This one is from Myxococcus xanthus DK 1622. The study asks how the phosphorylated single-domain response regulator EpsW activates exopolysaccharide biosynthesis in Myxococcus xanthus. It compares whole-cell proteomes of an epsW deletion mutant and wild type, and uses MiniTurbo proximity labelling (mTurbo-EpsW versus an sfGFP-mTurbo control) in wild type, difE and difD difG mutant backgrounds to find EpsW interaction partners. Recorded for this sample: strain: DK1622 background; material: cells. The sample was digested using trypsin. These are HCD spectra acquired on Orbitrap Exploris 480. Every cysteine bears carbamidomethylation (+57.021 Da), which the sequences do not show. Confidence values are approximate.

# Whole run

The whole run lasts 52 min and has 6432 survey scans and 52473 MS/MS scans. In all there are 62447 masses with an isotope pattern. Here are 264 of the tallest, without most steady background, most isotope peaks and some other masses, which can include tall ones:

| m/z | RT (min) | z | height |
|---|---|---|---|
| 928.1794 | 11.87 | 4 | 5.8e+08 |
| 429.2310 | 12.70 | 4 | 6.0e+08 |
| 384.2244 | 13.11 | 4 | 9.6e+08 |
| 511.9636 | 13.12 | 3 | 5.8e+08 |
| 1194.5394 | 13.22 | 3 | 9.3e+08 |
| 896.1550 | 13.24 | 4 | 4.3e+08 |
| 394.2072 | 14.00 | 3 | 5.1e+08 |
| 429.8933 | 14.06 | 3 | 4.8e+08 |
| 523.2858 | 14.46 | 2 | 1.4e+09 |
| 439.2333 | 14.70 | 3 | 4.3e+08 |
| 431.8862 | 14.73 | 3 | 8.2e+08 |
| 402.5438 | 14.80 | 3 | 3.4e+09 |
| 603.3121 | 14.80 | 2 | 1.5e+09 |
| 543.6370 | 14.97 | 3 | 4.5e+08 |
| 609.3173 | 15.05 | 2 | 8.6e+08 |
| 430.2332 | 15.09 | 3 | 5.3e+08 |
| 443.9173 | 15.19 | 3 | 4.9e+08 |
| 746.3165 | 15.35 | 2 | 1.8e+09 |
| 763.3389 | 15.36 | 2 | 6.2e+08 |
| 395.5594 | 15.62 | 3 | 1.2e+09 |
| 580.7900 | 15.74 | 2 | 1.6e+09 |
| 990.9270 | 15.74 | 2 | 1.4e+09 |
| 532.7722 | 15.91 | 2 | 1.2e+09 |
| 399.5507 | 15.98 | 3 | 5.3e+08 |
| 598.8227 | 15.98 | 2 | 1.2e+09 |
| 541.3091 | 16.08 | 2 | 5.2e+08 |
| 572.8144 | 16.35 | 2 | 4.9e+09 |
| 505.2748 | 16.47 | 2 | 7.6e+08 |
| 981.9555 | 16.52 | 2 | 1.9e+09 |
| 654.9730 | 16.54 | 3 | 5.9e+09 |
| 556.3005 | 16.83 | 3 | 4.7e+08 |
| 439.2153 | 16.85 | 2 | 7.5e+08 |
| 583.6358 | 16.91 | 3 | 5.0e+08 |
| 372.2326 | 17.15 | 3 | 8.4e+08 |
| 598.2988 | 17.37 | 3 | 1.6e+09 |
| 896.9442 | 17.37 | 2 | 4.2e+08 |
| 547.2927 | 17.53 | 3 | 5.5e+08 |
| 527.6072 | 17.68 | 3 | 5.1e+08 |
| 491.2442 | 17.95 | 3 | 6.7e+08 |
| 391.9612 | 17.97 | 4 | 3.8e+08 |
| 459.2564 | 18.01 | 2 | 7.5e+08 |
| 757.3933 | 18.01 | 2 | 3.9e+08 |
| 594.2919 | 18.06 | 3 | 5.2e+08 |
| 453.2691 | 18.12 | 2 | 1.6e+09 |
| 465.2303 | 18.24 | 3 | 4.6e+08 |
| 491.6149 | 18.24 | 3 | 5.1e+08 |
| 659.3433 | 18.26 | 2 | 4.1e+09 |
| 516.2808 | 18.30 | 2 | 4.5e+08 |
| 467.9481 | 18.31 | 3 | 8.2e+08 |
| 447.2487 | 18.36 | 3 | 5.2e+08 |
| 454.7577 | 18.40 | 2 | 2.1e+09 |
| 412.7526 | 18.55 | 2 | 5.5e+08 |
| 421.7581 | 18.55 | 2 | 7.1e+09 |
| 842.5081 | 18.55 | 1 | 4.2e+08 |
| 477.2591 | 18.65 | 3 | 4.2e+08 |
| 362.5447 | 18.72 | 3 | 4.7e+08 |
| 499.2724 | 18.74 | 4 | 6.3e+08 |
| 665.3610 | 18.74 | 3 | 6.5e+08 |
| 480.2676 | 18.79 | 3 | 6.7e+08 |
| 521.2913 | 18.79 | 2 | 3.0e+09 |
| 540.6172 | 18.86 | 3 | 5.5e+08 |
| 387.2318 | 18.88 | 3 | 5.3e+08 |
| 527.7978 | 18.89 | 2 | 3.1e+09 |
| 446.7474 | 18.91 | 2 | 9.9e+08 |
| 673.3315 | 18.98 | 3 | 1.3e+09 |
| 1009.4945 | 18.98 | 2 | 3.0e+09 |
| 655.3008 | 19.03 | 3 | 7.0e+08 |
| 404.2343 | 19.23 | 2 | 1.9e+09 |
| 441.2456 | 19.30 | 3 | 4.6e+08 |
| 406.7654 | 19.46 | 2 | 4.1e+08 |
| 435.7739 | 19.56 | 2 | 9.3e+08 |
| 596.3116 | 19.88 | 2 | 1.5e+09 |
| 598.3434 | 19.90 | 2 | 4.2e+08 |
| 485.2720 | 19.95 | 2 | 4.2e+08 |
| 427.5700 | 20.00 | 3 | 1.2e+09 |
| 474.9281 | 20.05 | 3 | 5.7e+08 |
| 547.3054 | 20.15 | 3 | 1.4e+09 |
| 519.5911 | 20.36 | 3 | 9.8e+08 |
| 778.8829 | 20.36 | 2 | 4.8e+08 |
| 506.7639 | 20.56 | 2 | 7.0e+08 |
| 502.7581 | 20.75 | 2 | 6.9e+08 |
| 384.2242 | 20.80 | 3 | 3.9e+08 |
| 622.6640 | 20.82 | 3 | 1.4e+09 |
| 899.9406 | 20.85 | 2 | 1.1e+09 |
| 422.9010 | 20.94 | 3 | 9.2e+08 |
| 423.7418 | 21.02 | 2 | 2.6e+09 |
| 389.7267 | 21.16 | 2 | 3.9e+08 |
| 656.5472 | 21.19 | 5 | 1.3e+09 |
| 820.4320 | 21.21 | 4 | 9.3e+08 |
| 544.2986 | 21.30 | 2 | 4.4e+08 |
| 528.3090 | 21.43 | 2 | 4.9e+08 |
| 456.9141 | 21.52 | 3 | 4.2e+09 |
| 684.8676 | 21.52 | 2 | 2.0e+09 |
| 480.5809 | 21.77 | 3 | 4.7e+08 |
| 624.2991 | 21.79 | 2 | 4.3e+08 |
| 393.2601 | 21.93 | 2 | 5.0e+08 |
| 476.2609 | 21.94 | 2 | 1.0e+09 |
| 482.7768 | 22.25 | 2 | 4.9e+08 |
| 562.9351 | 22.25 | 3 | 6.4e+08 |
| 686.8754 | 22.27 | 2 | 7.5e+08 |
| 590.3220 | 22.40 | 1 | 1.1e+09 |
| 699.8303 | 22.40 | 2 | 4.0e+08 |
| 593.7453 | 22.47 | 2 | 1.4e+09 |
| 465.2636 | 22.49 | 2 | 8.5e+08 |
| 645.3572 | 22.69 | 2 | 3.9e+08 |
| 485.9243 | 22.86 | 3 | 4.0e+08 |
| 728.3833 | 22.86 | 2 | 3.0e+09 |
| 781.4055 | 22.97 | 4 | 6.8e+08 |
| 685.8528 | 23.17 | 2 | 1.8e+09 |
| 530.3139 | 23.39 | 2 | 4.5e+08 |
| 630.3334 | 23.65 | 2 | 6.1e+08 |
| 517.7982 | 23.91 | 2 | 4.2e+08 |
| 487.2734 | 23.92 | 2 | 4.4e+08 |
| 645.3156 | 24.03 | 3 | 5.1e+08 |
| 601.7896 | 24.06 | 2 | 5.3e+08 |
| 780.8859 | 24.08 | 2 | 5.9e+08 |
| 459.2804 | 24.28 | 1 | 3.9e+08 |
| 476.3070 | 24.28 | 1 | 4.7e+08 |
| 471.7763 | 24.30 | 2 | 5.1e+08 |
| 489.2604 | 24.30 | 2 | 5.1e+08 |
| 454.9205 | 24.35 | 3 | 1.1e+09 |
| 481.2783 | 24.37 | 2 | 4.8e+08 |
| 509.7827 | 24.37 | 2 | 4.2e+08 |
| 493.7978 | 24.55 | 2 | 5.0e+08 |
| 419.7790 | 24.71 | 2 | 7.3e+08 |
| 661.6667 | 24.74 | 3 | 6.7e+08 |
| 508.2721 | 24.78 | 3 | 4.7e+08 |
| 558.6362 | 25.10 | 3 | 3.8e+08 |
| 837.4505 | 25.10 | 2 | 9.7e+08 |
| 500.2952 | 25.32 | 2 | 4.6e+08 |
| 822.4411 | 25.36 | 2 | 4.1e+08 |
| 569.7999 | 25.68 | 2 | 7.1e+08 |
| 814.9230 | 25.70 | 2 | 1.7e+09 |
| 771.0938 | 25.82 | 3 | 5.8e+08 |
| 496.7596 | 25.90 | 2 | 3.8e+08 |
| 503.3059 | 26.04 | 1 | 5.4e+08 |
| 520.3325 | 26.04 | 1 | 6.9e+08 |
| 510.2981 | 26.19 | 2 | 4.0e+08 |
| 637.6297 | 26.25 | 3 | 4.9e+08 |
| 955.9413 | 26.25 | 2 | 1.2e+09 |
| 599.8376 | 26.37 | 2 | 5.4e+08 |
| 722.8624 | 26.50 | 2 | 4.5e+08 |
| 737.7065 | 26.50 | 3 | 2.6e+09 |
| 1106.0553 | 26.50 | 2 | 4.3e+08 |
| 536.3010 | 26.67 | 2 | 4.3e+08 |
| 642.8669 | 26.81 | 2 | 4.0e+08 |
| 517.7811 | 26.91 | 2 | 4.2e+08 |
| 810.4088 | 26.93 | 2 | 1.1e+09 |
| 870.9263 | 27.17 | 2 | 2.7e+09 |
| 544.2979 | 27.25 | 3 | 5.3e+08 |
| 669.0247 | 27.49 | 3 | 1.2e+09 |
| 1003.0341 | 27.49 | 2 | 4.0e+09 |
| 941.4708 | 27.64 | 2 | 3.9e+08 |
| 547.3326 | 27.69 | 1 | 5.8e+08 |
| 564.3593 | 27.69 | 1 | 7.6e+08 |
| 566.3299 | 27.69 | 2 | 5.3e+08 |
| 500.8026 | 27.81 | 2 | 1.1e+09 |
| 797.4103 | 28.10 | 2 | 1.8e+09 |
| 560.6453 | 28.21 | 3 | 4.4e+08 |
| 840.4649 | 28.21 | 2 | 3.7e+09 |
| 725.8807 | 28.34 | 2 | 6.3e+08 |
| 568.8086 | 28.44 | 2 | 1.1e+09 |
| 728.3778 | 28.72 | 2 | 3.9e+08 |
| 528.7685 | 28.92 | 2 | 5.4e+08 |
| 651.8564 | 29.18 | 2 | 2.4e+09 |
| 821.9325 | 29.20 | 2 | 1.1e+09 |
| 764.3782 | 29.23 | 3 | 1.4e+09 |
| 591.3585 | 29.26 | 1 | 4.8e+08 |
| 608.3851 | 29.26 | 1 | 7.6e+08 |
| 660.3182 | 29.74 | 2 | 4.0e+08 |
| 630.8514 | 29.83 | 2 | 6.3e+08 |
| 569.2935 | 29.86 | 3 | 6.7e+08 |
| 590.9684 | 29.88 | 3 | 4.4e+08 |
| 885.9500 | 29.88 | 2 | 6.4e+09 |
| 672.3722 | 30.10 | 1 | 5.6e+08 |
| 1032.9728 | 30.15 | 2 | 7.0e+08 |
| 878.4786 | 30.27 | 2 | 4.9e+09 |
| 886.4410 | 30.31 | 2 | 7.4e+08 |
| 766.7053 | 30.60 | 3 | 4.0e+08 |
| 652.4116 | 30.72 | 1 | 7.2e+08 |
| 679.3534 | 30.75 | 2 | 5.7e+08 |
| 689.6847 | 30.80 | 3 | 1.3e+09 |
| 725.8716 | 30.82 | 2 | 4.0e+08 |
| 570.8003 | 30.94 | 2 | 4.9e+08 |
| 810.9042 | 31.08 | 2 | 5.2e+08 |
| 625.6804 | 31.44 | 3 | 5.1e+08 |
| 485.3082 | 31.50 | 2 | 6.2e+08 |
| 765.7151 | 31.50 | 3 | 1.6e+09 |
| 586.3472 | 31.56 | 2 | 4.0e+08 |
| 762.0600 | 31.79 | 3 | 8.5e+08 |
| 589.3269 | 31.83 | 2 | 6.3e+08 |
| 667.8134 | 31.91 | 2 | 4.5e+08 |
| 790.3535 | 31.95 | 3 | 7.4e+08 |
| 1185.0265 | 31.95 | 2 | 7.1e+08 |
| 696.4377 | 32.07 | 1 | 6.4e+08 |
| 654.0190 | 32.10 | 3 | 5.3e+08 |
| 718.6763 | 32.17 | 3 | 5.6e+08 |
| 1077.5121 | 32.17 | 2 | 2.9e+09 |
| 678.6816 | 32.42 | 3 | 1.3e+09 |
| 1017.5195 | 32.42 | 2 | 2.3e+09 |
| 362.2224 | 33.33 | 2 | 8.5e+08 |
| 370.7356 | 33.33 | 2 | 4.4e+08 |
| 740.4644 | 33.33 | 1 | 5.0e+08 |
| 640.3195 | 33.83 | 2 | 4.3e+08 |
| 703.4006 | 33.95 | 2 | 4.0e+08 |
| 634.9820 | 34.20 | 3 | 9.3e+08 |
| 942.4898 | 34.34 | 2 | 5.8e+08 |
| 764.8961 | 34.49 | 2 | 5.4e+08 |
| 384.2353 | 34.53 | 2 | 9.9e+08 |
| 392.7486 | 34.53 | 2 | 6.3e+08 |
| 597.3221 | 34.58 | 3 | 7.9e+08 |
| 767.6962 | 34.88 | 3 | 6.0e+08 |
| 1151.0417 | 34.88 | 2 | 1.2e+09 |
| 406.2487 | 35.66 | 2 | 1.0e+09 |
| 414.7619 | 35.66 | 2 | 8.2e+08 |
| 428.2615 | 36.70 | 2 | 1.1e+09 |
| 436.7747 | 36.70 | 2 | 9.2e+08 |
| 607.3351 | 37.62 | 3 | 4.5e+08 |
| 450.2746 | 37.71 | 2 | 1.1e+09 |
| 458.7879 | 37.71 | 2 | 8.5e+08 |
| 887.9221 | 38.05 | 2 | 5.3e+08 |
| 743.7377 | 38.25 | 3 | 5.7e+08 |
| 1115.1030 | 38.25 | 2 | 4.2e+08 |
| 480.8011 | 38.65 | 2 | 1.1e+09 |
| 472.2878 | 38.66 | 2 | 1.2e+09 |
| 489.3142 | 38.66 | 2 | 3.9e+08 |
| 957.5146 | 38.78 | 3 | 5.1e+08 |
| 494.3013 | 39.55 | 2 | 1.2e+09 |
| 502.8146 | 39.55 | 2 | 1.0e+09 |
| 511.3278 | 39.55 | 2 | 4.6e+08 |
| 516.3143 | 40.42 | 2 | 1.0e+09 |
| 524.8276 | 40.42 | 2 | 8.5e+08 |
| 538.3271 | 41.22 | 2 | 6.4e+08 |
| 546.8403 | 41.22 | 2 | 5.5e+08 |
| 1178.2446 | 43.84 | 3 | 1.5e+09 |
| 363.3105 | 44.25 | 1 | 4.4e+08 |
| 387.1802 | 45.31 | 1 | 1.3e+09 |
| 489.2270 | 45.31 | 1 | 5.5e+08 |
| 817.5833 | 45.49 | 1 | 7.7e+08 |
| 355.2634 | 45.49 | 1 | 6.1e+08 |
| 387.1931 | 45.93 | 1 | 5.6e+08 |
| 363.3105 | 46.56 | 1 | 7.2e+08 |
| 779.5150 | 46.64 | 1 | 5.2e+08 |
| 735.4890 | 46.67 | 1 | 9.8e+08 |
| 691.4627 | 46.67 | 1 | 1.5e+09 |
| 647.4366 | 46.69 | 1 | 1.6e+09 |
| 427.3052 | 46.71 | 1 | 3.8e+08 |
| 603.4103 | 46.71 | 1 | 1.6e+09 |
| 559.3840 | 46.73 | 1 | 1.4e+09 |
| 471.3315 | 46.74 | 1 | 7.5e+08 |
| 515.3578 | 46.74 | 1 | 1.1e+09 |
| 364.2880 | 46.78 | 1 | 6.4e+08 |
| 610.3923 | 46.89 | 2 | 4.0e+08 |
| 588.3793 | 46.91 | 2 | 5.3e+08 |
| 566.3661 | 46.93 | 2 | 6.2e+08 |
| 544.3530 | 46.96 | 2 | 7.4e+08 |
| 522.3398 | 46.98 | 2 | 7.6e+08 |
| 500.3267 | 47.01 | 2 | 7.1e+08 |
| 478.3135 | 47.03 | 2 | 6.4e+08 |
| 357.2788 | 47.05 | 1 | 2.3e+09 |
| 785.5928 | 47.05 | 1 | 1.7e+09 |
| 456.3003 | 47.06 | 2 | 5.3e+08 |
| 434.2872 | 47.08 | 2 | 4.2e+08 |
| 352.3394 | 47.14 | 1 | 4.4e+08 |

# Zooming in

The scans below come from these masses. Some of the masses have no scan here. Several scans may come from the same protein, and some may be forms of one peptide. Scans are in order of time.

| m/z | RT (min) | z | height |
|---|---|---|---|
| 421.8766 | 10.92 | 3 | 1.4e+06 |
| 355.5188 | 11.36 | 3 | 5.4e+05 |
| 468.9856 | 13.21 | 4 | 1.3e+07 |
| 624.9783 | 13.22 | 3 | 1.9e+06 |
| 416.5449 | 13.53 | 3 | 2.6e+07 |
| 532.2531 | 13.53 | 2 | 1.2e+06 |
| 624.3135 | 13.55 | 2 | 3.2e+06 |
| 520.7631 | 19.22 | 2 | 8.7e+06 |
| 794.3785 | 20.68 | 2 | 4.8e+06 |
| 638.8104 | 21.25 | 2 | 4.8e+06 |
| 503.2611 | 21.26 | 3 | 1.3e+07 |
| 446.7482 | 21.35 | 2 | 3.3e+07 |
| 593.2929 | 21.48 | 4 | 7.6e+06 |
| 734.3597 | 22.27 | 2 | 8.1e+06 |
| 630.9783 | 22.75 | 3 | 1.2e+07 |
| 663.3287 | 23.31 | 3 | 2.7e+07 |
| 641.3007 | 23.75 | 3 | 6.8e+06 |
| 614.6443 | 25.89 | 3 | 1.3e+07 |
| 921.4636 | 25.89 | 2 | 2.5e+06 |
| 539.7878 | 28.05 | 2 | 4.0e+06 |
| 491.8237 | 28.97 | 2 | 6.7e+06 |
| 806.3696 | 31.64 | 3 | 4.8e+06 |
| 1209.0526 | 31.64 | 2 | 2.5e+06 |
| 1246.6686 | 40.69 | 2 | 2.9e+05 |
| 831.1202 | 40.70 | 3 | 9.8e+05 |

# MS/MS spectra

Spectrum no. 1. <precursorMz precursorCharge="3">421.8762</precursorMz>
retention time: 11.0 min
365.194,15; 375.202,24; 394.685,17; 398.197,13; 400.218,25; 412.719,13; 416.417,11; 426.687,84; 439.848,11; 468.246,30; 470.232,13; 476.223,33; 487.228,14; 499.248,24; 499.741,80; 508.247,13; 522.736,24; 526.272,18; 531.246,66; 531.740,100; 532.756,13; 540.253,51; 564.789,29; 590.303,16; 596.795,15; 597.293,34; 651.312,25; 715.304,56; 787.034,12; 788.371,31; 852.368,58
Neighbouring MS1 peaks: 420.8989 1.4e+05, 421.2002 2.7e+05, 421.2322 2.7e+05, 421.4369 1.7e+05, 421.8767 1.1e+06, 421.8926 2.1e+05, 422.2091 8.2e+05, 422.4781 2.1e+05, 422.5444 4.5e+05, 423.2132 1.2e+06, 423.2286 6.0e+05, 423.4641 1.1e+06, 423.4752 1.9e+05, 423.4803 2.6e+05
Peptide call: ALQVHGGM[Oxidation]GYSK (90%)
Identified fragments:
y10-NH3++ 531.740
y8++ 426.687
y10-H2O++ 531.246
y8 852.368
y7 715.304
y10++ 540.253
y9++ 476.223
y8-CH4SO 788.371
y7-CH4SO 651.312
y11++ 596.795
int QVH 365.194
y11+++ 398.197

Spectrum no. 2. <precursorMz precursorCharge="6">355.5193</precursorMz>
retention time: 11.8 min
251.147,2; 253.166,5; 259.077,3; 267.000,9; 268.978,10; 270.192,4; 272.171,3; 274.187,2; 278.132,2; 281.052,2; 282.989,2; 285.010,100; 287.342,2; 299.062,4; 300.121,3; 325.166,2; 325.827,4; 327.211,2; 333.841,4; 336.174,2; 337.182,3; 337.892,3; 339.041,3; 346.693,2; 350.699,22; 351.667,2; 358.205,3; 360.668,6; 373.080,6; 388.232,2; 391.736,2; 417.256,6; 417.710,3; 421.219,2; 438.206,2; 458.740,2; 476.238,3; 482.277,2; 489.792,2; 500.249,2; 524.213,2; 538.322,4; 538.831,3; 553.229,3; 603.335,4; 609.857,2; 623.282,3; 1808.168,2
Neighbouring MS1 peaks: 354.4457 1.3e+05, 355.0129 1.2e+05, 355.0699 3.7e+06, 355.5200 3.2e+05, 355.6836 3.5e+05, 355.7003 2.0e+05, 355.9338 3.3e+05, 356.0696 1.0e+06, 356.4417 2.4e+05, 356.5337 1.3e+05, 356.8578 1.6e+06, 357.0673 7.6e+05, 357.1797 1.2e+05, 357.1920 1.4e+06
Peptide call: unknown

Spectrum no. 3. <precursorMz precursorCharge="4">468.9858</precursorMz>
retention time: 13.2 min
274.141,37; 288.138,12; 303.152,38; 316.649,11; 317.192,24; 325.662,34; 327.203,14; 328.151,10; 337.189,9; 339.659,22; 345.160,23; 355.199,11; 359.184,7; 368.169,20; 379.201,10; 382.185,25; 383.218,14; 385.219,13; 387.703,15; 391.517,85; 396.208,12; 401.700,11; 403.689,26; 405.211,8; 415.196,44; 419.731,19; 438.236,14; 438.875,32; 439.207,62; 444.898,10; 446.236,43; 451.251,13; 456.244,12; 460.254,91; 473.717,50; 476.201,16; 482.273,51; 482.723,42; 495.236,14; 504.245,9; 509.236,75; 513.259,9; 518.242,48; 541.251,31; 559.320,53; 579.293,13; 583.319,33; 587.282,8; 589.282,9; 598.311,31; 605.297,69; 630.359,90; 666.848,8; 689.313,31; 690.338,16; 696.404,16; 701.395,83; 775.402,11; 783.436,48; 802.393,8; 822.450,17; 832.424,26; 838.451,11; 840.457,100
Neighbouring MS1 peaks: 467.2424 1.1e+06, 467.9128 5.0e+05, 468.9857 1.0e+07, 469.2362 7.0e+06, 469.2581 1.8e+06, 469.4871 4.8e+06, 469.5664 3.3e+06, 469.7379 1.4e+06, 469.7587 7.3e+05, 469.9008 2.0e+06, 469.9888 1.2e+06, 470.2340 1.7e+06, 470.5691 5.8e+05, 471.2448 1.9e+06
Peptide call: HGFQAHGAASAHAALEAAR (99%)
Identified fragments:
y6 630.359
b12+++ 391.517
y7 701.395
b11-H2O++ 509.236
b9++ 439.207
y5 559.320
b10-H2O++ 473.717
b11++ 518.242
b13+++ 415.196
y4 446.236
b10++ 482.723
b14+++ 438.875
b5 541.251
y13++ 598.311
b8++ 403.689
y3 317.192
b6++ 339.659
b7++ 368.169
y8++ 419.731
y18+++ 579.293
y8 838.451
y14+++ 444.898
a5 513.259
y14++ 666.848
Apparently also in the isolation window: SHHNVGGLPETMK, charge 3, m/z 469.57; its peaks: y3 379.201, b4 476.201, y5 605.297, b7 689.313, y7 775.402, b8 802.393, y8 832.424

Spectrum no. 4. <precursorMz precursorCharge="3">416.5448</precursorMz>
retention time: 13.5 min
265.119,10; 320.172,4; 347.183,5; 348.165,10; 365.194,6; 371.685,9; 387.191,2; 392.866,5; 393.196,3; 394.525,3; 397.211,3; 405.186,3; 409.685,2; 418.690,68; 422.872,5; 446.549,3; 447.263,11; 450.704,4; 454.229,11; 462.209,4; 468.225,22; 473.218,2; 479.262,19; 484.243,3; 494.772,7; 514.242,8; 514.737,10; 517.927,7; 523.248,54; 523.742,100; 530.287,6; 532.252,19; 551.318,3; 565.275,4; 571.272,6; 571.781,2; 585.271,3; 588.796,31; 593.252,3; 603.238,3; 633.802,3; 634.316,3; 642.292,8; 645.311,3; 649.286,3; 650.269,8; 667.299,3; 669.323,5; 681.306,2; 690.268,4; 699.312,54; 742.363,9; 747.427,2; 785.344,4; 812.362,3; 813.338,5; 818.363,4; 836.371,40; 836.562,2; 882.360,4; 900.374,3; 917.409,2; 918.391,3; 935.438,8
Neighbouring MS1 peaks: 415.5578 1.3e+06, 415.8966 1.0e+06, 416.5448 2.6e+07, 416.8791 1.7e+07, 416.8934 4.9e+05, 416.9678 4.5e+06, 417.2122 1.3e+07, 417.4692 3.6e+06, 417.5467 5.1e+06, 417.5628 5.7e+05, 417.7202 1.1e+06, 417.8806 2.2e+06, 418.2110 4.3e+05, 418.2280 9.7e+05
Compared with scan 1, the neutral mass is about 15.99 Da lighter. Shifted by that mass, divided by the ion's charge: scan 1's y7 to 699.312, y8 to 836.371, y8++ to 418.690, y9++ to 468.225, y10++ to 532.252.
Peptide call: ALQVHGGMGYSK (99%)
Identified fragments:
y10-NH3++ 523.742
y8++ 418.690
y7 699.312
y10-H2O++ 523.248
y8 836.371
y11++ 588.796
y9++ 468.225
y10++ 532.252
y4 454.229
y9 935.438
y6 642.292
int QVH 365.194
y11+++ 392.866
y8-H2O 818.363
y3 397.211
y5 585.271
y7-H2O 681.306
y8-H2O++ 409.685

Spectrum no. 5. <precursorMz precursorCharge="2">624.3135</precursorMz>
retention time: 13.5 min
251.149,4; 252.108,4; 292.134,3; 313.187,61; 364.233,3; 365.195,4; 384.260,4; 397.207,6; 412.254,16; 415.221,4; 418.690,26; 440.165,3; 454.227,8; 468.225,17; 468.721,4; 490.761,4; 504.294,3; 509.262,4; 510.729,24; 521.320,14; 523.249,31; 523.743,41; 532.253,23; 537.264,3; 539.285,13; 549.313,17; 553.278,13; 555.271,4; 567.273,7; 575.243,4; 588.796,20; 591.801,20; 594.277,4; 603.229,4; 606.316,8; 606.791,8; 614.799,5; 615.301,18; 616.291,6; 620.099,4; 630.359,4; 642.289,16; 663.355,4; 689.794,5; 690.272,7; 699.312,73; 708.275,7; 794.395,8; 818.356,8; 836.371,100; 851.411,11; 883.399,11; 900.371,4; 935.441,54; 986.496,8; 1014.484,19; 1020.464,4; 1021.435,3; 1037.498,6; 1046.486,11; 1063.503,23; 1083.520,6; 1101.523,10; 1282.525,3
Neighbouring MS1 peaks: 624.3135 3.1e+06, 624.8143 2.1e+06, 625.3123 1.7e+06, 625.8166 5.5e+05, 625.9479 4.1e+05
Same neutral mass as scan 4, at another charge and at about the same time. Recurring here: scan 4's y6, y7, y8, y8++, y9, y9++, y10++ and y11++.
Peptide call: ALQVHGGMGYSK (99%)
Identified fragments:
y8 836.371
y7 699.312
b3 313.187
y9 935.441
y10-NH3++ 523.743
y10-H2O++ 523.249
y8++ 418.690
y10++ 532.253
y10 1063.503
y11++ 588.796
b10 1014.484
precursor-H2O++ 615.301
y9++ 468.225
b5 549.313
b4 412.254
y6 642.289
a5 521.320
b9 851.411
y10-NH3 1046.486
b11 1101.523
y4 454.227
b8 794.395
y8-H2O 818.356
y3 397.207
b7 663.355
a4 384.260
int HGG 252.108
int QVH 365.195

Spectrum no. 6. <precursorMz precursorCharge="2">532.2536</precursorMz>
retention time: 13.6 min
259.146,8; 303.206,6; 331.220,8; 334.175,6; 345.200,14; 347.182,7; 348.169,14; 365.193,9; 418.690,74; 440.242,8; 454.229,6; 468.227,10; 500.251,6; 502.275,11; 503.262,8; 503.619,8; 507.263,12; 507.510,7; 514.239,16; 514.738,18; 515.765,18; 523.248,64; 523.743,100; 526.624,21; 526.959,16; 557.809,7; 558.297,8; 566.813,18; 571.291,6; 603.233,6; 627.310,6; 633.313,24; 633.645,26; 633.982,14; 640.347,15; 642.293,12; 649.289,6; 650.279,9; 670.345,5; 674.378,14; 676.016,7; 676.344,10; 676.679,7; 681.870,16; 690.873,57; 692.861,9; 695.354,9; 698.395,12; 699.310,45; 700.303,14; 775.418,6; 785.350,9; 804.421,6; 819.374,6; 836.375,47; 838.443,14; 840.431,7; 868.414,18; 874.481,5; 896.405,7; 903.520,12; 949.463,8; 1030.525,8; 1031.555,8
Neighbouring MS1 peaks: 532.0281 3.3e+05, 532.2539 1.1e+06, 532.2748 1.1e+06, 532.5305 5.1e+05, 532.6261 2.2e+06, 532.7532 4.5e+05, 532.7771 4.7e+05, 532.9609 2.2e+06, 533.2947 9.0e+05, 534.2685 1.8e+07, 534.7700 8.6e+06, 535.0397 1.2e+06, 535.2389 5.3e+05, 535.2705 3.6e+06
Compared with scan 5, this peptide measures about 184.12 Da lighter. The two peak together, so the shorter may have broken off the longer in the ion source. Recurring here: that scan's y4, y6, y7, y8, y8++ and y9++. Shifted by that mass: scan 5's b5 to 365.193 (b3 here).
Peptide call: QVHGGMGYSK (99%)
Identified fragments:
precursor-NH3++ 523.743
y8++ 418.690
precursor-H2O++ 523.248
y8 836.375
y7 699.310
b3-NH3 348.169
y6 642.293
y9++ 468.227
b3 365.193
b3-H2O 347.182
b7-H2O 649.289
y4 454.229

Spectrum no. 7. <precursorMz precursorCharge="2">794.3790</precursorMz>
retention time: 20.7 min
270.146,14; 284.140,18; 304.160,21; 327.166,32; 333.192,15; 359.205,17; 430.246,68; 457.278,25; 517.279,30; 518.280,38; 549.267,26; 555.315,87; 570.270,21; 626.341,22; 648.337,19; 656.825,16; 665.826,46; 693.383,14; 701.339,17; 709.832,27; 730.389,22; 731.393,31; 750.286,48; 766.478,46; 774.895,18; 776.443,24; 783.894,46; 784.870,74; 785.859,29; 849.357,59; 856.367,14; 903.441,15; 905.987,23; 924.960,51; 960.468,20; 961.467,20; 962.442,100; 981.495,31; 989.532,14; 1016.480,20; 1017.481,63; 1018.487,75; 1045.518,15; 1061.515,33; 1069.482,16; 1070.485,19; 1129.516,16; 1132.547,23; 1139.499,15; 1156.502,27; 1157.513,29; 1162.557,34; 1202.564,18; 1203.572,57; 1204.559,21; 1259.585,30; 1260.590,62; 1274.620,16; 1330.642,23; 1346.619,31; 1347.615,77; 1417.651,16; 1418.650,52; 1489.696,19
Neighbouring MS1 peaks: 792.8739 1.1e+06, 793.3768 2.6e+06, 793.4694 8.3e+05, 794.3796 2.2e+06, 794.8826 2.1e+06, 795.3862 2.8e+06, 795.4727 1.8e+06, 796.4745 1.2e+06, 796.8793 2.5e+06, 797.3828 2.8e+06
Peptide call: GEAPATVLVTDDDER (99%)
Identified fragments:
y8 962.442
y7 849.357
y6 750.286
y12++ 665.826
y10 1162.557
y9 1061.515
precursor-NH3++ 785.859
y12 1330.642
y2 304.160
y13++ 701.339
y12-H2O++ 656.825
int PAT 270.146

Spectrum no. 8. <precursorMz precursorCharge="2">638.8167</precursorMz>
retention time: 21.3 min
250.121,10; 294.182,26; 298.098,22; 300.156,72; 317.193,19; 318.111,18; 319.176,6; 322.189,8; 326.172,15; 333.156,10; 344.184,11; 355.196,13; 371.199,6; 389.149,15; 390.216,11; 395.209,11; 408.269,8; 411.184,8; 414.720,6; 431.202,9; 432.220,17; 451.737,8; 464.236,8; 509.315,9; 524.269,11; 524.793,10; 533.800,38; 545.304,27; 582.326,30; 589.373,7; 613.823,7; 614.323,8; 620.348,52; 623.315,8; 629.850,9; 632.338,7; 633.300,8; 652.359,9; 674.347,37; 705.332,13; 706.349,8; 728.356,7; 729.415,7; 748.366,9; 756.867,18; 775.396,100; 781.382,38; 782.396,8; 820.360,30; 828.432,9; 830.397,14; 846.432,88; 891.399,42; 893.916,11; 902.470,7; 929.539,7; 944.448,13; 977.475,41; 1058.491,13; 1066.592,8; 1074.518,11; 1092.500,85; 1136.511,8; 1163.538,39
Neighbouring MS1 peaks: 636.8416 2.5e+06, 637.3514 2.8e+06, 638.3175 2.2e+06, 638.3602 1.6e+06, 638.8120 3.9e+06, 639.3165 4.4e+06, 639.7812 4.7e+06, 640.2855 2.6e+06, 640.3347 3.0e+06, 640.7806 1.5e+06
Peptide call: IADMATEIDAAR (99%)
Identified fragments:
y7 775.396
y8 846.432
y10 1092.500
b3 300.156
y9 977.475
y11 1163.538
y6 674.347
y5 545.304
y3 317.193
int ADM 318.111
y4 432.220
int TEI-H2O 326.172
int ADMA 389.149
int TEI 344.184

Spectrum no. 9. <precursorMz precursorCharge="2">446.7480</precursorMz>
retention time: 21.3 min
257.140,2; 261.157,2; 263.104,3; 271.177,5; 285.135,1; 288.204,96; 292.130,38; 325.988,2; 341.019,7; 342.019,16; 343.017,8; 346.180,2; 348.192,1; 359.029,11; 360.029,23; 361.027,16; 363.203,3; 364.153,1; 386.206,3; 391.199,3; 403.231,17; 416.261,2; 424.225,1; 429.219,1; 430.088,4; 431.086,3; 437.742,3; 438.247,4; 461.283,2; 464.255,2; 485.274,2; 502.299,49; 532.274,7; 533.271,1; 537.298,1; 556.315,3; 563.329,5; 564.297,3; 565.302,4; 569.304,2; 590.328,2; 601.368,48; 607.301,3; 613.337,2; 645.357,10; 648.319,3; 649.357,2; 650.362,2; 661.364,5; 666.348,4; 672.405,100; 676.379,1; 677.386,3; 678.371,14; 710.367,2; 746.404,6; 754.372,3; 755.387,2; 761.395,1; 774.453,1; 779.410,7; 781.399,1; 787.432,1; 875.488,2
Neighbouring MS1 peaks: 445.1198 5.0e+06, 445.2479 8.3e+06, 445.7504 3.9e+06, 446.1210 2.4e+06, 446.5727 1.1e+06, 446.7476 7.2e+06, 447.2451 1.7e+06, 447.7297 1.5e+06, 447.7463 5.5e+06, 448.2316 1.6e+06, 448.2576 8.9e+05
Peptide call: GYAVVDLR (99%)
Identified fragments:
y6 672.405
y2 288.204
y4 502.299
y5 601.368
b3 292.130
y3 403.231
y2-NH3 271.177
y3-NH3 386.206
precursor-H2O++ 437.742
b4 391.199
a4 363.203
y4-NH3 485.274

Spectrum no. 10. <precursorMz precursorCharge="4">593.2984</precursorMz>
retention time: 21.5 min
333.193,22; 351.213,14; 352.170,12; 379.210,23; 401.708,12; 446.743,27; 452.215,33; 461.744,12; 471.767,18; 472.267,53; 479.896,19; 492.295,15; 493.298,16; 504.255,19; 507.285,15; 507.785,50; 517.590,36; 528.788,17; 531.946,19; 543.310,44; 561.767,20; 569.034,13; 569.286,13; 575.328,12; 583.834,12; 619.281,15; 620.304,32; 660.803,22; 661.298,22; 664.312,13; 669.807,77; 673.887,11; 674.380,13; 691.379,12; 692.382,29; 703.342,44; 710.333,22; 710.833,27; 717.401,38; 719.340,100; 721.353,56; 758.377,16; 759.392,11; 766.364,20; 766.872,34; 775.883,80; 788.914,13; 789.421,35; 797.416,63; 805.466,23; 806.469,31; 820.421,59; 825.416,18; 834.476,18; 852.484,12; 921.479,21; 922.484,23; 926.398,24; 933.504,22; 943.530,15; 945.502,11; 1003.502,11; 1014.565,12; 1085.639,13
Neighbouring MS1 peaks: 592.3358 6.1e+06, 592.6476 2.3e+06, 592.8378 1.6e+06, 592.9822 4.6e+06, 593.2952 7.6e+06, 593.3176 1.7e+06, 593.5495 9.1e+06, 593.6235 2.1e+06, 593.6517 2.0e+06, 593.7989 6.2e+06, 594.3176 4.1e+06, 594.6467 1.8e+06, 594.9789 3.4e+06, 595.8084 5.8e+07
Peptide call: PPGEAPATVLVTDDDERFRER (99%)
Identified fragments:
y11++ 719.340
y12++ 775.883
y10++ 669.807
b9 820.421
b8 721.353
b8-H2O 703.342
y12+++ 517.590
y12-H2O++ 766.872
b5 452.215
b7 620.304
y11-NH3++ 710.833
y6++ 446.743
y11-H2O++ 710.333
y10-NH3++ 661.298
b10 933.504
y10-H2O++ 660.803
y8++ 561.767
y7++ 504.255
y11+++ 479.896
y13++ 825.416
y20+++ 758.377
y9++ 619.281
y20++++ 13C 569.286
y20++++ 569.034
b11-H2O 1014.565

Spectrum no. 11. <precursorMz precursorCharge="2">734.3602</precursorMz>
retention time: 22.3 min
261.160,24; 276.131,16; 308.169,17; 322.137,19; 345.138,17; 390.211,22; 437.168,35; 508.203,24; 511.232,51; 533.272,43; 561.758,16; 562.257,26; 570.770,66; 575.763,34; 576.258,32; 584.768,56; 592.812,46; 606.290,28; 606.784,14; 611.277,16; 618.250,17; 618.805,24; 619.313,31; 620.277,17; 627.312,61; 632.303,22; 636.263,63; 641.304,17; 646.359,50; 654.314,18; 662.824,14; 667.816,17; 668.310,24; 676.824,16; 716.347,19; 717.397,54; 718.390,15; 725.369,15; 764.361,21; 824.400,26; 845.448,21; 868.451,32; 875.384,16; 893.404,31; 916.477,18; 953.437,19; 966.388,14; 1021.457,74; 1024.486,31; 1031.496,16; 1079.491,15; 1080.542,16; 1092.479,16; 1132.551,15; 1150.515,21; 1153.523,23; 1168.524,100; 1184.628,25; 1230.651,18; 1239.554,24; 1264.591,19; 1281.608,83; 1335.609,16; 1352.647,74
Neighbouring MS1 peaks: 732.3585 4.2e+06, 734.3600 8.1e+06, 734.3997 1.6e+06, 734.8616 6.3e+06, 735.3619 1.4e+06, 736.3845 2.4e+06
Peptide call: YGTDAQKEQFLAP (99%)
Identified fragments:
b10 1168.524
b11 1281.608
b9 1021.457
b12 1352.647
b6 636.263
b10++ 584.768
b9++ 511.232
int KEQF 533.272
b4 437.168
b10-H2O++ 575.763
b10-NH3++ 576.258
b8 893.404
int FL 261.160
b5 508.203
b12-NH3++ 668.310
b11-H2O++ 632.303
b7 764.361
b10-H2O 1150.515
b3 322.137
b11-NH3 1264.591
b11++ 641.304
b12-H2O++ 667.816
int GTDA 345.138
b6-H2O 618.250
b12++ 676.824
b8-H2O 875.384
b12-NH3 1335.609

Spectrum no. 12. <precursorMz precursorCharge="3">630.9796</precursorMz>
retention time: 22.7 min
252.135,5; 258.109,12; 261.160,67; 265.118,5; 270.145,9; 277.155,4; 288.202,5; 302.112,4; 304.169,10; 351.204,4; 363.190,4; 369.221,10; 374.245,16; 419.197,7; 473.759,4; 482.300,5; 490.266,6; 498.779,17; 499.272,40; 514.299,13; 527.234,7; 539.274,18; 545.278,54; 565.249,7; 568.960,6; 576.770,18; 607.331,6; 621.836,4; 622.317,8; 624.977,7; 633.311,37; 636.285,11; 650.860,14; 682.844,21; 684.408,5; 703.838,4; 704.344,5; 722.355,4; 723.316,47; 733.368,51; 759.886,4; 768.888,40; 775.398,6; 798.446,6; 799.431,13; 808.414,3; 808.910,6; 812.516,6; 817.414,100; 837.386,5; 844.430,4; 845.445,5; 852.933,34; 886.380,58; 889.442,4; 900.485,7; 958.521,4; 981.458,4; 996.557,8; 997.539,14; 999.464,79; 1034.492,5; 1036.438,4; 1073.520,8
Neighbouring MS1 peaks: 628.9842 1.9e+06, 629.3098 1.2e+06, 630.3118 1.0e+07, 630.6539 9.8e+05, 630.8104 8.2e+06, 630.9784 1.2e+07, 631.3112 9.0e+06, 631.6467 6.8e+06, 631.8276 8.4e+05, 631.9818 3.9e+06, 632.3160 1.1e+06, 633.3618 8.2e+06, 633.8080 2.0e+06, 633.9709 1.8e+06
Against scan 7, this peptide measures about 303.17 Da heavier. Shifted by that mass, divided by the ion's charge: that scan's y2 to 607.331 (y4 here), y12++ to 817.414 (y14++ here), y13++ to 852.933 (y15++ here).
Peptide call: GEAPATVLVTDDDERFR (99%)
Identified fragments:
y14++ 817.414
y14+++ 545.278
y12++ 733.368
y13++ 768.888
y10++ 633.311
y15++ 852.933
y11++ 682.844
y9++ 576.770
b3 258.109
y4++ 304.169
int PAT 270.145
y6++ 419.197
y8++ 527.234
precursor-H2O+++ 624.977
y4 607.331
y14-H2O++ 13C 808.910
y15+++ 568.960
y5-H2O 704.344
int PAT-H2O 252.135
y6 837.386
int PATVL 482.300
y5 722.355
y13-H2O++ 759.886
y8-NH3 1036.438
y14-H2O++ 808.414

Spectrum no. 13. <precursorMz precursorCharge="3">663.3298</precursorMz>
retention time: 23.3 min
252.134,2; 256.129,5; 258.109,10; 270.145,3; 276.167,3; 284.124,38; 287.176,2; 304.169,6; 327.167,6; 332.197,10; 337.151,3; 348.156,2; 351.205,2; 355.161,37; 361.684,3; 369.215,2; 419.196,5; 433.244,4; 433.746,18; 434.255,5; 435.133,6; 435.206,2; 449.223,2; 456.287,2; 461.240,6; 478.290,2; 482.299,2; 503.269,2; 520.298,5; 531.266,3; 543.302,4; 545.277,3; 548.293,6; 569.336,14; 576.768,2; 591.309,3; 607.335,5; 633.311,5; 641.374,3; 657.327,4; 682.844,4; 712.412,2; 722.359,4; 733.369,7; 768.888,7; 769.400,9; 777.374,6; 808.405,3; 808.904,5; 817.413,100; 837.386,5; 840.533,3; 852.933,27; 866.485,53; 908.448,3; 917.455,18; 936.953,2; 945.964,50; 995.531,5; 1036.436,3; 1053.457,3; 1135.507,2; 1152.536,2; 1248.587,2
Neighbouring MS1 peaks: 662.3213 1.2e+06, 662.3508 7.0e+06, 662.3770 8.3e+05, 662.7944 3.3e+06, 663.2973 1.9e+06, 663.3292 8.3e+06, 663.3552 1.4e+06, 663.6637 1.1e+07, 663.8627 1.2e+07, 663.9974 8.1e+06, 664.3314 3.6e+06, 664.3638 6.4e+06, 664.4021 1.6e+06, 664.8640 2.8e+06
Relative to scan 12, this peptide measures about 97.05 Da heavier. The peaks in common include that scan's y6++, y9++, y10++, y11++, y12++, y13++, y14++ and y15++. Shifted by that mass: that scan's b3 to 355.161 (b4 here).
Peptide call: PGEAPATVLVTDDDERFR (99%)
Identified fragments:
y14++ 817.413
y17++ 945.964
b3 284.124
b4 355.161
y15++ 852.933
y16++ 917.455
int GEA 258.109
y13++ 768.888
y12++ 733.369
y4++ 304.169
a4 327.167
a3 256.129
y6++ 419.196
y6 837.386
y10++ 633.311
y4 607.335
y14-NH3++ 808.904
precursor-H2O+++ 657.327
y5 722.359
y11++ 682.844
b4-H2O 337.151
y5++ 361.684
y8-NH3 1036.436
y14-H2O++ 808.405
int PAT 270.145
y16-H2O++ 908.448
y8 1053.457
int PATVL 482.299
int PATV 369.215
y3 478.290
y9++ 576.768
y17-H2O++ 936.953
int PAT-H2O 252.134
y9-NH3 1135.507
y9 1152.536

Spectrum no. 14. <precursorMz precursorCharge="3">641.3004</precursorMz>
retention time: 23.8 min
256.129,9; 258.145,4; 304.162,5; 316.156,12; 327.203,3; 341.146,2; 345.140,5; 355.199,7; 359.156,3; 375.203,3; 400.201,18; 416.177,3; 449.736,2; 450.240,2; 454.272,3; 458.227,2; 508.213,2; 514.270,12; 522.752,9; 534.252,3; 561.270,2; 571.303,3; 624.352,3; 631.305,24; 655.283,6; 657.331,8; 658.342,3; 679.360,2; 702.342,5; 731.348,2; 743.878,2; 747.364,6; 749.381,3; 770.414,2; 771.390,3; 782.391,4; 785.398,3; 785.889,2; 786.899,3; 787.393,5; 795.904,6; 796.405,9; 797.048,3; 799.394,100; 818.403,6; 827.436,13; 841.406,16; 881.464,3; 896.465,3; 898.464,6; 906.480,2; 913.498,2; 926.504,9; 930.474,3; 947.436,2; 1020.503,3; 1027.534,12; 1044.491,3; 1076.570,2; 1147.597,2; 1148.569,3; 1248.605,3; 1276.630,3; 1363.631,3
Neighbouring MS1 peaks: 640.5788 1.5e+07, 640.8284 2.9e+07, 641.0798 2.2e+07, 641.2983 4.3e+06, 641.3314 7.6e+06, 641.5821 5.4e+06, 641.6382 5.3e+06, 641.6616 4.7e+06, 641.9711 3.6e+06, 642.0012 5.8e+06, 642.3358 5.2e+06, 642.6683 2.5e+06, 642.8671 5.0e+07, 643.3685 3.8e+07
Peptide call: LGCFGLTEPEAGSDAAAQK (60%); alternatively anything else (40%)
Identified fragments:
y11++ 522.752
y8 747.364
y9 818.403
y2-NH3 258.145
y11 1044.491
b7-H2O 731.348
y10 947.436
Apparently also in the isolation window: GLSQEAYLKAEIDDKVPAPTEER, charge 4, m/z 640.58; its peaks: y2 304.162, y4 534.252, y5 631.305, y6 702.342, y7 799.394, y8 898.464

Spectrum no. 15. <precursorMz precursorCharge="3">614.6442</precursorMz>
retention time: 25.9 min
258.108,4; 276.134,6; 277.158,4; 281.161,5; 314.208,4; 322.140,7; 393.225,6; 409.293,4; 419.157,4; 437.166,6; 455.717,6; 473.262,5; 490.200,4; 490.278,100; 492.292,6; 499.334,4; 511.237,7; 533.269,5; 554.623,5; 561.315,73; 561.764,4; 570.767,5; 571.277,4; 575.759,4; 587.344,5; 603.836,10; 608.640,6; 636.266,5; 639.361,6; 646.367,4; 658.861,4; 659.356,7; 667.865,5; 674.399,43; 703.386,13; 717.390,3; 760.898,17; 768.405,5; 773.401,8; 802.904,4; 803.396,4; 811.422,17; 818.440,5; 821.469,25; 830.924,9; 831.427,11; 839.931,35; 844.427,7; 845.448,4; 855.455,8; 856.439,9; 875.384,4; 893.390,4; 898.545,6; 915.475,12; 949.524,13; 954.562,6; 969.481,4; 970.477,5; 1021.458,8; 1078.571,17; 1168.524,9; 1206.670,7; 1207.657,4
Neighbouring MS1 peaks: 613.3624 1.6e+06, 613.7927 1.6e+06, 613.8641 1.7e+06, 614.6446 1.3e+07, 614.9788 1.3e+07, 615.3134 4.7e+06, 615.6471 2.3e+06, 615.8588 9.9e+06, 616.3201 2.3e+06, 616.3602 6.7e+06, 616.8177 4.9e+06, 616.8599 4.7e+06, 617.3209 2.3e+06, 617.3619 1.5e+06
Relative to scan 11, the neutral mass is about 374.20 Da heavier. The peaks in common include that scan's b3, b4, b6, b9, b9++ and b10.
Peptide call: YGTDAQKEQFLAPFAR (99%)
Identified fragments:
y4 490.278
y5 561.315
y6 674.399
y15++ 839.931
y7 821.469
y14++ 811.422
y9 1078.571
y13++ 760.898
y12++ 703.386
y8 949.524
y15-NH3++ 831.427
y10++ 603.836
y15-H2O++ 830.924
b10 1168.524
b9 1021.458
b3 322.140
y11-NH3++ 659.356
y10 1206.670
b9++ 511.237
b4 437.166
precursor-H2O+++ 608.640
int QF 276.134
y3 393.225
y11++ 667.865
b6 636.266
y5++ 281.161
int KEQF 533.269
b10-H2O++ 575.759
y11-H2O++ 658.861
b8-H2O 875.384
int EQ 258.108
y14-NH3++ 802.904
b4-H2O 419.157

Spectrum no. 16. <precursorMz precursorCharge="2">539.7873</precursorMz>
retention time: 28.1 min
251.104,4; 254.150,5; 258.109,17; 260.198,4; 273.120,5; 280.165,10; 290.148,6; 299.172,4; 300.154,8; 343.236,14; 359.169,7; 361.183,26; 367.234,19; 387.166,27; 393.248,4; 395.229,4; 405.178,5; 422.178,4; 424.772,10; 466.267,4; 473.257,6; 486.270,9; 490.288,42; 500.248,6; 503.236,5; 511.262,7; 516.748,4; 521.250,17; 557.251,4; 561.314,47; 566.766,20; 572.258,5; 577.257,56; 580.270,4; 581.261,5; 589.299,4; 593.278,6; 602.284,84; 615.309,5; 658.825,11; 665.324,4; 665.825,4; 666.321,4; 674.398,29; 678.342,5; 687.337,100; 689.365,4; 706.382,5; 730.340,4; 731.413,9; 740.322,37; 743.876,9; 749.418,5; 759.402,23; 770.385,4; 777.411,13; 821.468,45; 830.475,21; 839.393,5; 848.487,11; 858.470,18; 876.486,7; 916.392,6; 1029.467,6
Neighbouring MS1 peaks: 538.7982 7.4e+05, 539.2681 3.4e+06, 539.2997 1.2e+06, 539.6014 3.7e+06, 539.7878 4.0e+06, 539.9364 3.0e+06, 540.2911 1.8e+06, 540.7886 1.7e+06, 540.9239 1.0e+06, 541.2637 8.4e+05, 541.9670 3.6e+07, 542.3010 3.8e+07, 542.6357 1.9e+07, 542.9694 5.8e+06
Relative to scan 15, the neutral mass is about 763.35 Da lighter. Shared peaks include that scan's y5, y6 and y7. Shifted by that mass: scan 15's b9 to 258.109 (b2 here), b10 to 405.178 (b3 here).
Peptide call: EQFLAPFAR (98%)
Identified fragments:
y5 561.314
y7 821.468
y6 674.398
b3-H2O 387.166
b2 258.109
b4-H2O 500.248
y4-NH3 473.257
b3 405.178
b5 589.299

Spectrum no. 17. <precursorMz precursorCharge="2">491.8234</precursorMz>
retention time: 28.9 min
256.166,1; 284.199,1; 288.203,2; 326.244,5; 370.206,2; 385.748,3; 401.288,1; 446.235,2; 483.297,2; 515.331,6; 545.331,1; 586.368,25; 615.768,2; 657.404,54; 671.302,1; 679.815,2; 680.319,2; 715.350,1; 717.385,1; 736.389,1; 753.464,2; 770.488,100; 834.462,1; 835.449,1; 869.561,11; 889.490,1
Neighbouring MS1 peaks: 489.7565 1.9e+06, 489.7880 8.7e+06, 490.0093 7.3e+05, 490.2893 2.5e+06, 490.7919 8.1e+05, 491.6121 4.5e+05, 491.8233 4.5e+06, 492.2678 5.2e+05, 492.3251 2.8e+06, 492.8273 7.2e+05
Peptide call: IVIAANLLR (99%)
Identified fragments:
y7 770.488
y6 657.404
y5 586.368
y8 869.561
y4 515.331
b3 326.244
y7++ 385.748
y2 288.203
y7-NH3 753.464
int IAAN 370.206
int VIA 284.199
int IAA 256.166
y3 401.288

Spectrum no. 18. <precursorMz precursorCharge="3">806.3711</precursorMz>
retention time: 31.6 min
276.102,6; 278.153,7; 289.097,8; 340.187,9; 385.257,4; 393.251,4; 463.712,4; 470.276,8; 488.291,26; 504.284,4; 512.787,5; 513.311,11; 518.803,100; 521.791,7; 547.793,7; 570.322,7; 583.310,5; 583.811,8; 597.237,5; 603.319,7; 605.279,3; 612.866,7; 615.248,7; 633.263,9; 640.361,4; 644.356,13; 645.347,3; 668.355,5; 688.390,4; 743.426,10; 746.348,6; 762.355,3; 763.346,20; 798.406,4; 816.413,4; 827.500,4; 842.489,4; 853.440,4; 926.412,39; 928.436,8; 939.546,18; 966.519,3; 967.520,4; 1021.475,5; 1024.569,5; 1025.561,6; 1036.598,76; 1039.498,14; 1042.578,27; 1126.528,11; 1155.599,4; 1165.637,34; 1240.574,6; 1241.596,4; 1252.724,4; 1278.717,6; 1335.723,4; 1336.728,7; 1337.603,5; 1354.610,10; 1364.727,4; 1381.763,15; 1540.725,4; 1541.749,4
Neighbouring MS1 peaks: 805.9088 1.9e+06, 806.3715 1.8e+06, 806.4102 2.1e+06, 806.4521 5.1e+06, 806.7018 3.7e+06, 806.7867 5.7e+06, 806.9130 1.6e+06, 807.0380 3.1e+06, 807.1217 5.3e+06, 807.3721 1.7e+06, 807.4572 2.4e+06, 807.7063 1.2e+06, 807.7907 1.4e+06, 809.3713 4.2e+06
Peptide call: GCASTGVIMSVNNSLYCDPIMK (99%)
Identified fragments:
y7 926.412
y4 488.291
y6 763.346
y8 1039.498
y9 1126.528
y11 1354.610
b7 633.263
b3 289.097
y4-H2O 470.276
y2 278.153
y5 603.319
b8 746.348
y10 1240.574
y11-NH3 1337.603
y13 1540.725
y7++ 463.712
y13-NH3++ 762.355
Apparently also in the isolation window: LIKTELETNPIEPPVVMGAPLR, charge 3, m/z 806.45; its peaks: y3 385.257, y5 513.311, y6 644.356, y7 743.426, y8 842.489, y9 939.546, y10 1036.598, b9 1042.578, y11 1165.637, b11 1252.724, y12 1278.717, b12 1381.763

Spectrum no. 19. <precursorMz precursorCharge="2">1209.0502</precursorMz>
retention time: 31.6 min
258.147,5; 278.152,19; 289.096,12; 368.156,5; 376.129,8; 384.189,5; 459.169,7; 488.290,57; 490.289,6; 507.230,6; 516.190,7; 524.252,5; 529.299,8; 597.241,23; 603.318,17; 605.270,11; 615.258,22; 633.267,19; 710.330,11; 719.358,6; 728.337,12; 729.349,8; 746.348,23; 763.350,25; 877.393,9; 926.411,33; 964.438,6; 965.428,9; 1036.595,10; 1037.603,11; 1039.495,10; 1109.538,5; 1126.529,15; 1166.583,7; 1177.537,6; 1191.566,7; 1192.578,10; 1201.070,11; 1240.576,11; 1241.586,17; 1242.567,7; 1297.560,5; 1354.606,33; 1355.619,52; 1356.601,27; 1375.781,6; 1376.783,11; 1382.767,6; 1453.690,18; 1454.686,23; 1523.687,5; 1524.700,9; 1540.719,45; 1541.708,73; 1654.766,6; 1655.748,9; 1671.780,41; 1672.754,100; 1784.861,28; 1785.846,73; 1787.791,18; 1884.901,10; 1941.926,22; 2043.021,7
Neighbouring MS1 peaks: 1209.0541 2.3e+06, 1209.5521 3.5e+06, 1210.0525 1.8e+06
Same neutral mass as scan 18, at another charge and at about the same time. Recurring here: that scan's y5, y6, y7, y8, y9, y10, y11 and y13.
Peptide call: GCASTGVIMSVNNSLYCDPIMK (99%)
Identified fragments:
y4 488.290
y11 13C 1355.619
y13 1540.719
y11 1354.606
y7 926.411
y15 1784.861
y6 763.350
y12 13C 1454.686
b8 746.348
b7-H2O 615.258
y2 278.152
b7 633.267
y12 1453.690
y5 603.318
y9 1126.529
b8-H2O 728.337
b3 289.096
y10 1240.576
a7 605.270
y8 1039.495
b9 877.393
y13-NH3 13C 1524.700
b4 376.129
b5-H2O 459.169
b6-H2O 516.190
b10 964.438
b16 1654.766
b12 1177.537
y13-NH3 1523.687
int TGV 258.147

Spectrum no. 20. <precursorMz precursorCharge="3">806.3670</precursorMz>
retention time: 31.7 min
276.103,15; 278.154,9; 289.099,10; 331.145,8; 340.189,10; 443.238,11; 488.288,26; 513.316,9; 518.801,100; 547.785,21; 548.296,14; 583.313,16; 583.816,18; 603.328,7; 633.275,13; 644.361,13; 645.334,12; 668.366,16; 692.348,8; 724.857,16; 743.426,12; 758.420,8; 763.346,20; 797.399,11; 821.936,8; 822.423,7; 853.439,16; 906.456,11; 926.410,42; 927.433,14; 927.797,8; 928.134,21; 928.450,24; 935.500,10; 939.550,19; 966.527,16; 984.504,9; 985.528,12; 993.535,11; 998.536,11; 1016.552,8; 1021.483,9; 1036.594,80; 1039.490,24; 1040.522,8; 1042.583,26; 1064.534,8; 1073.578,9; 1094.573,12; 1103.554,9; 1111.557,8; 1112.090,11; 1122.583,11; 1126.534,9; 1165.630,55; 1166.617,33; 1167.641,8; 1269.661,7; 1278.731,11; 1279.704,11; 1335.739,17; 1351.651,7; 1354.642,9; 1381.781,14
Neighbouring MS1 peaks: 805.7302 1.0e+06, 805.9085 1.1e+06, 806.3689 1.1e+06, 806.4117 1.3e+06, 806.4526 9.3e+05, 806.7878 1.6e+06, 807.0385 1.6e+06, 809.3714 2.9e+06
Same neutral mass as scan 19, in a different charge state and at about the same time. Shared peaks include scan 19's b7, y2, y4, y5, y6, y7, y8 and y9.
Peptide call: GCASTGVIMSVNNSLYCDPIMK (90%)
Identified fragments:
y7 926.410
y4 488.288
y8 1039.490
y6 763.346
b7 633.275
b3 289.099
y9 1126.534
y18++ 1021.483
y2 278.154
y5 603.328
Apparently also in the isolation window: LIKTELETNPIEPPVVMGAPLR, charge 3, m/z 806.45; its peaks: y5 513.316, y7 743.426, y9 939.550, y10 1036.594, b9 1042.583, y12 1278.731

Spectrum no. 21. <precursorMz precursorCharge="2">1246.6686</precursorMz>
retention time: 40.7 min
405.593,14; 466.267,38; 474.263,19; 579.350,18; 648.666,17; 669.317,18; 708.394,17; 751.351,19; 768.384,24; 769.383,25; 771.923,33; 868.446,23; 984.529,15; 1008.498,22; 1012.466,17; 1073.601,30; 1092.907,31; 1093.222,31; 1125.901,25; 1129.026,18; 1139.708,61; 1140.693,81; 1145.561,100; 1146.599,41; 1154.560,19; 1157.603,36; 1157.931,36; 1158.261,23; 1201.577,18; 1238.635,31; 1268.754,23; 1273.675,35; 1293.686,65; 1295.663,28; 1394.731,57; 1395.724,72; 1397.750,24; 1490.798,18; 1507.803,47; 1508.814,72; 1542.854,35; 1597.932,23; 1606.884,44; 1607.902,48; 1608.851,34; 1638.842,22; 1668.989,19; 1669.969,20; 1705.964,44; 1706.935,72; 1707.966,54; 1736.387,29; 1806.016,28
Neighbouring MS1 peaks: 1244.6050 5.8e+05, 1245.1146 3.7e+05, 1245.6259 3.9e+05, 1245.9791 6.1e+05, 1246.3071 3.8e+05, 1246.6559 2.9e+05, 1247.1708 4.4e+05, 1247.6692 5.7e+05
Peptide call: ALDANTTVVVLTGYGSIATAVEAVR picked at isotope +1 (90%)
Identified fragments:
y15 13C 1508.814
y14 13C 1395.724
y13 1293.686
y14 1394.731
y15 1507.803
y16 1606.884
y17 1705.964
y11 1073.601
b8-NH3 769.383
b8-H2O 768.384
b9-NH3 868.446
y4 474.263
b7-H2O 669.317
y15-NH3 1490.798
b10 984.529

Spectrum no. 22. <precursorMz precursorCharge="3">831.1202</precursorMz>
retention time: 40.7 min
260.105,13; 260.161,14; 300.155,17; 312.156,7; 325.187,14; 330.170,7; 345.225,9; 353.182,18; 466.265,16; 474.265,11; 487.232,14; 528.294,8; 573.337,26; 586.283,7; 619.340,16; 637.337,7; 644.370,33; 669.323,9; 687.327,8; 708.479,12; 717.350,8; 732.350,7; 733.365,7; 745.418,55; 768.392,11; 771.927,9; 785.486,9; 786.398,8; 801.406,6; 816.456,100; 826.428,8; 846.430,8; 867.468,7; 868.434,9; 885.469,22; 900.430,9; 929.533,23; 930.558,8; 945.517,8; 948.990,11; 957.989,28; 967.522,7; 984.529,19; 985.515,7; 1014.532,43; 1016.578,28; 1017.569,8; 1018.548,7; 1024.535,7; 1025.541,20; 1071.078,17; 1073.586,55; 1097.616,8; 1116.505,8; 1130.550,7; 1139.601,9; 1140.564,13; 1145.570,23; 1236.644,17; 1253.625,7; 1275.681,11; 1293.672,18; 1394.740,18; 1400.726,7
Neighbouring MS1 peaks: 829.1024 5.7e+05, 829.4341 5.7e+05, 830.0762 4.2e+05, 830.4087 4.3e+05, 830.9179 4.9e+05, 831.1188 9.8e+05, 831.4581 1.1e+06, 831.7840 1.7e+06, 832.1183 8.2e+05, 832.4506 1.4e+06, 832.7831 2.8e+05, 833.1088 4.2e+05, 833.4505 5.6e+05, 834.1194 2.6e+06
Peptide call: ALDANTTVVVLTGYGSIATAVEAVR (99%)
Identified fragments:
y8 816.456
y7 745.418
y11 1073.586
y6 644.370
y10 1016.578
y5 573.337
y9 929.533
b9 885.469
b10 984.529
b4-H2O 353.182
y14 1394.740
y13 1293.672
b3 300.155
y12 1236.644
b8-H2O 768.392
y13-H2O 1275.681
y4 474.265
b7-H2O 669.323
y3 345.225
b9-NH3 868.434
y11-H2O++ 528.294
b8 786.398
b7 687.327
b11 1097.616
b14-H2O 1400.726
b9-H2O 867.468
b10-NH3 967.522
b6 586.283

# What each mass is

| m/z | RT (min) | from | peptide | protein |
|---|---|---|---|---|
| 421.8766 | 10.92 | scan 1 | ALQVHGGM[Oxidation]GYSK | Cyclohexane-1-carbonyl-CoA dehydrogenase (Q1D5U4) |
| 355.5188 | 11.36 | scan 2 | unassigned | - |
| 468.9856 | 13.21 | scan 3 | HGFQAHGAASAHAALEAAR | DNA-binding response regulator, Fis family (Q1CZ18) |
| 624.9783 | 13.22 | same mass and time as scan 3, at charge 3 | HGFQAHGAASAHAALEAAR | DNA-binding response regulator, Fis family (Q1CZ18) |
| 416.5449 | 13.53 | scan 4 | ALQVHGGMGYSK | Cyclohexane-1-carbonyl-CoA dehydrogenase (Q1D5U4) |
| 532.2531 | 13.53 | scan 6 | QVHGGMGYSK | Cyclohexane-1-carbonyl-CoA dehydrogenase (Q1D5U4) |
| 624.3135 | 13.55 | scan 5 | ALQVHGGMGYSK | Cyclohexane-1-carbonyl-CoA dehydrogenase (Q1D5U4) |
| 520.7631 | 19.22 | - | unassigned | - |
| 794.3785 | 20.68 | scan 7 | GEAPATVLVTDDDER | DNA-binding response regulator, Fis family (Q1CZ18) |
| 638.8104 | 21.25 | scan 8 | IADMATEIDAAR | Cyclohexane-1-carbonyl-CoA dehydrogenase (Q1D5U4) |
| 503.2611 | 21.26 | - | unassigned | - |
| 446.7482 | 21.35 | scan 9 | GYAVVDLR | DNA-binding response regulator, Fis family (Q1CZ18) |
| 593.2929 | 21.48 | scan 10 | PPGEAPATVLVTDDDERFRER | DNA-binding response regulator, Fis family (Q1CZ18) |
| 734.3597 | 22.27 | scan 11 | YGTDAQKEQFLAP | Cyclohexane-1-carbonyl-CoA dehydrogenase (Q1D5U4) |
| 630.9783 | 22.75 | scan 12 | GEAPATVLVTDDDERFR | DNA-binding response regulator, Fis family (Q1CZ18) |
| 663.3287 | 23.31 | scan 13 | PGEAPATVLVTDDDERFR | DNA-binding response regulator, Fis family (Q1CZ18) |
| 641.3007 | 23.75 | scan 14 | LGCFGLTEPEAGSDAAAQK (uncertain) | Cyclohexane-1-carbonyl-CoA dehydrogenase (Q1D5U4), if the peptide is right |
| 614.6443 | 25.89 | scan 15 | YGTDAQKEQFLAPFAR | Cyclohexane-1-carbonyl-CoA dehydrogenase (Q1D5U4) |
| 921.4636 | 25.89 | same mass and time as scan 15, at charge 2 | YGTDAQKEQFLAPFAR | Cyclohexane-1-carbonyl-CoA dehydrogenase (Q1D5U4) |
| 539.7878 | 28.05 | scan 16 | EQFLAPFAR | Cyclohexane-1-carbonyl-CoA dehydrogenase (Q1D5U4) |
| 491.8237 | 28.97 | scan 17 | IVIAANLLR | Cyclohexane-1-carbonyl-CoA dehydrogenase (Q1D5U4) |
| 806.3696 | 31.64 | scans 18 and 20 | GCASTGVIMSVNNSLYCDPIMK | Cyclohexane-1-carbonyl-CoA dehydrogenase (Q1D5U4) |
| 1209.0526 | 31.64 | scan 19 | GCASTGVIMSVNNSLYCDPIMK | Cyclohexane-1-carbonyl-CoA dehydrogenase (Q1D5U4) |
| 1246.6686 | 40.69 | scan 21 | ALDANTTVVVLTGYGSIATAVEAVR picked at isotope +1 | DNA-binding response regulator, Fis family (Q1CZ18) |
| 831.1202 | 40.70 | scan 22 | ALDANTTVVVLTGYGSIATAVEAVR | DNA-binding response regulator, Fis family (Q1CZ18) |

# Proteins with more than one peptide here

- Scans 1, 4, 5, 6, 8, 11, 15, 16, 17, 18, 19 and 20: 8 peptides of Cyclohexane-1-carbonyl-CoA dehydrogenase (MXAN_3797, Q1D5U4). These scans cover residues 79-116, 285-296, 334-345 and 371-379 of its 380 residues. Scan 14 may belong here too.
- Scans 3, 7, 9, 10, 12, 13, 21 and 22: 7 peptides of DNA-binding response regulator, Fis family (MXAN_6224, Q1CZ18). These scans cover residues 2-22, 30-48, 53-60 and 75-99 of its 183 residues.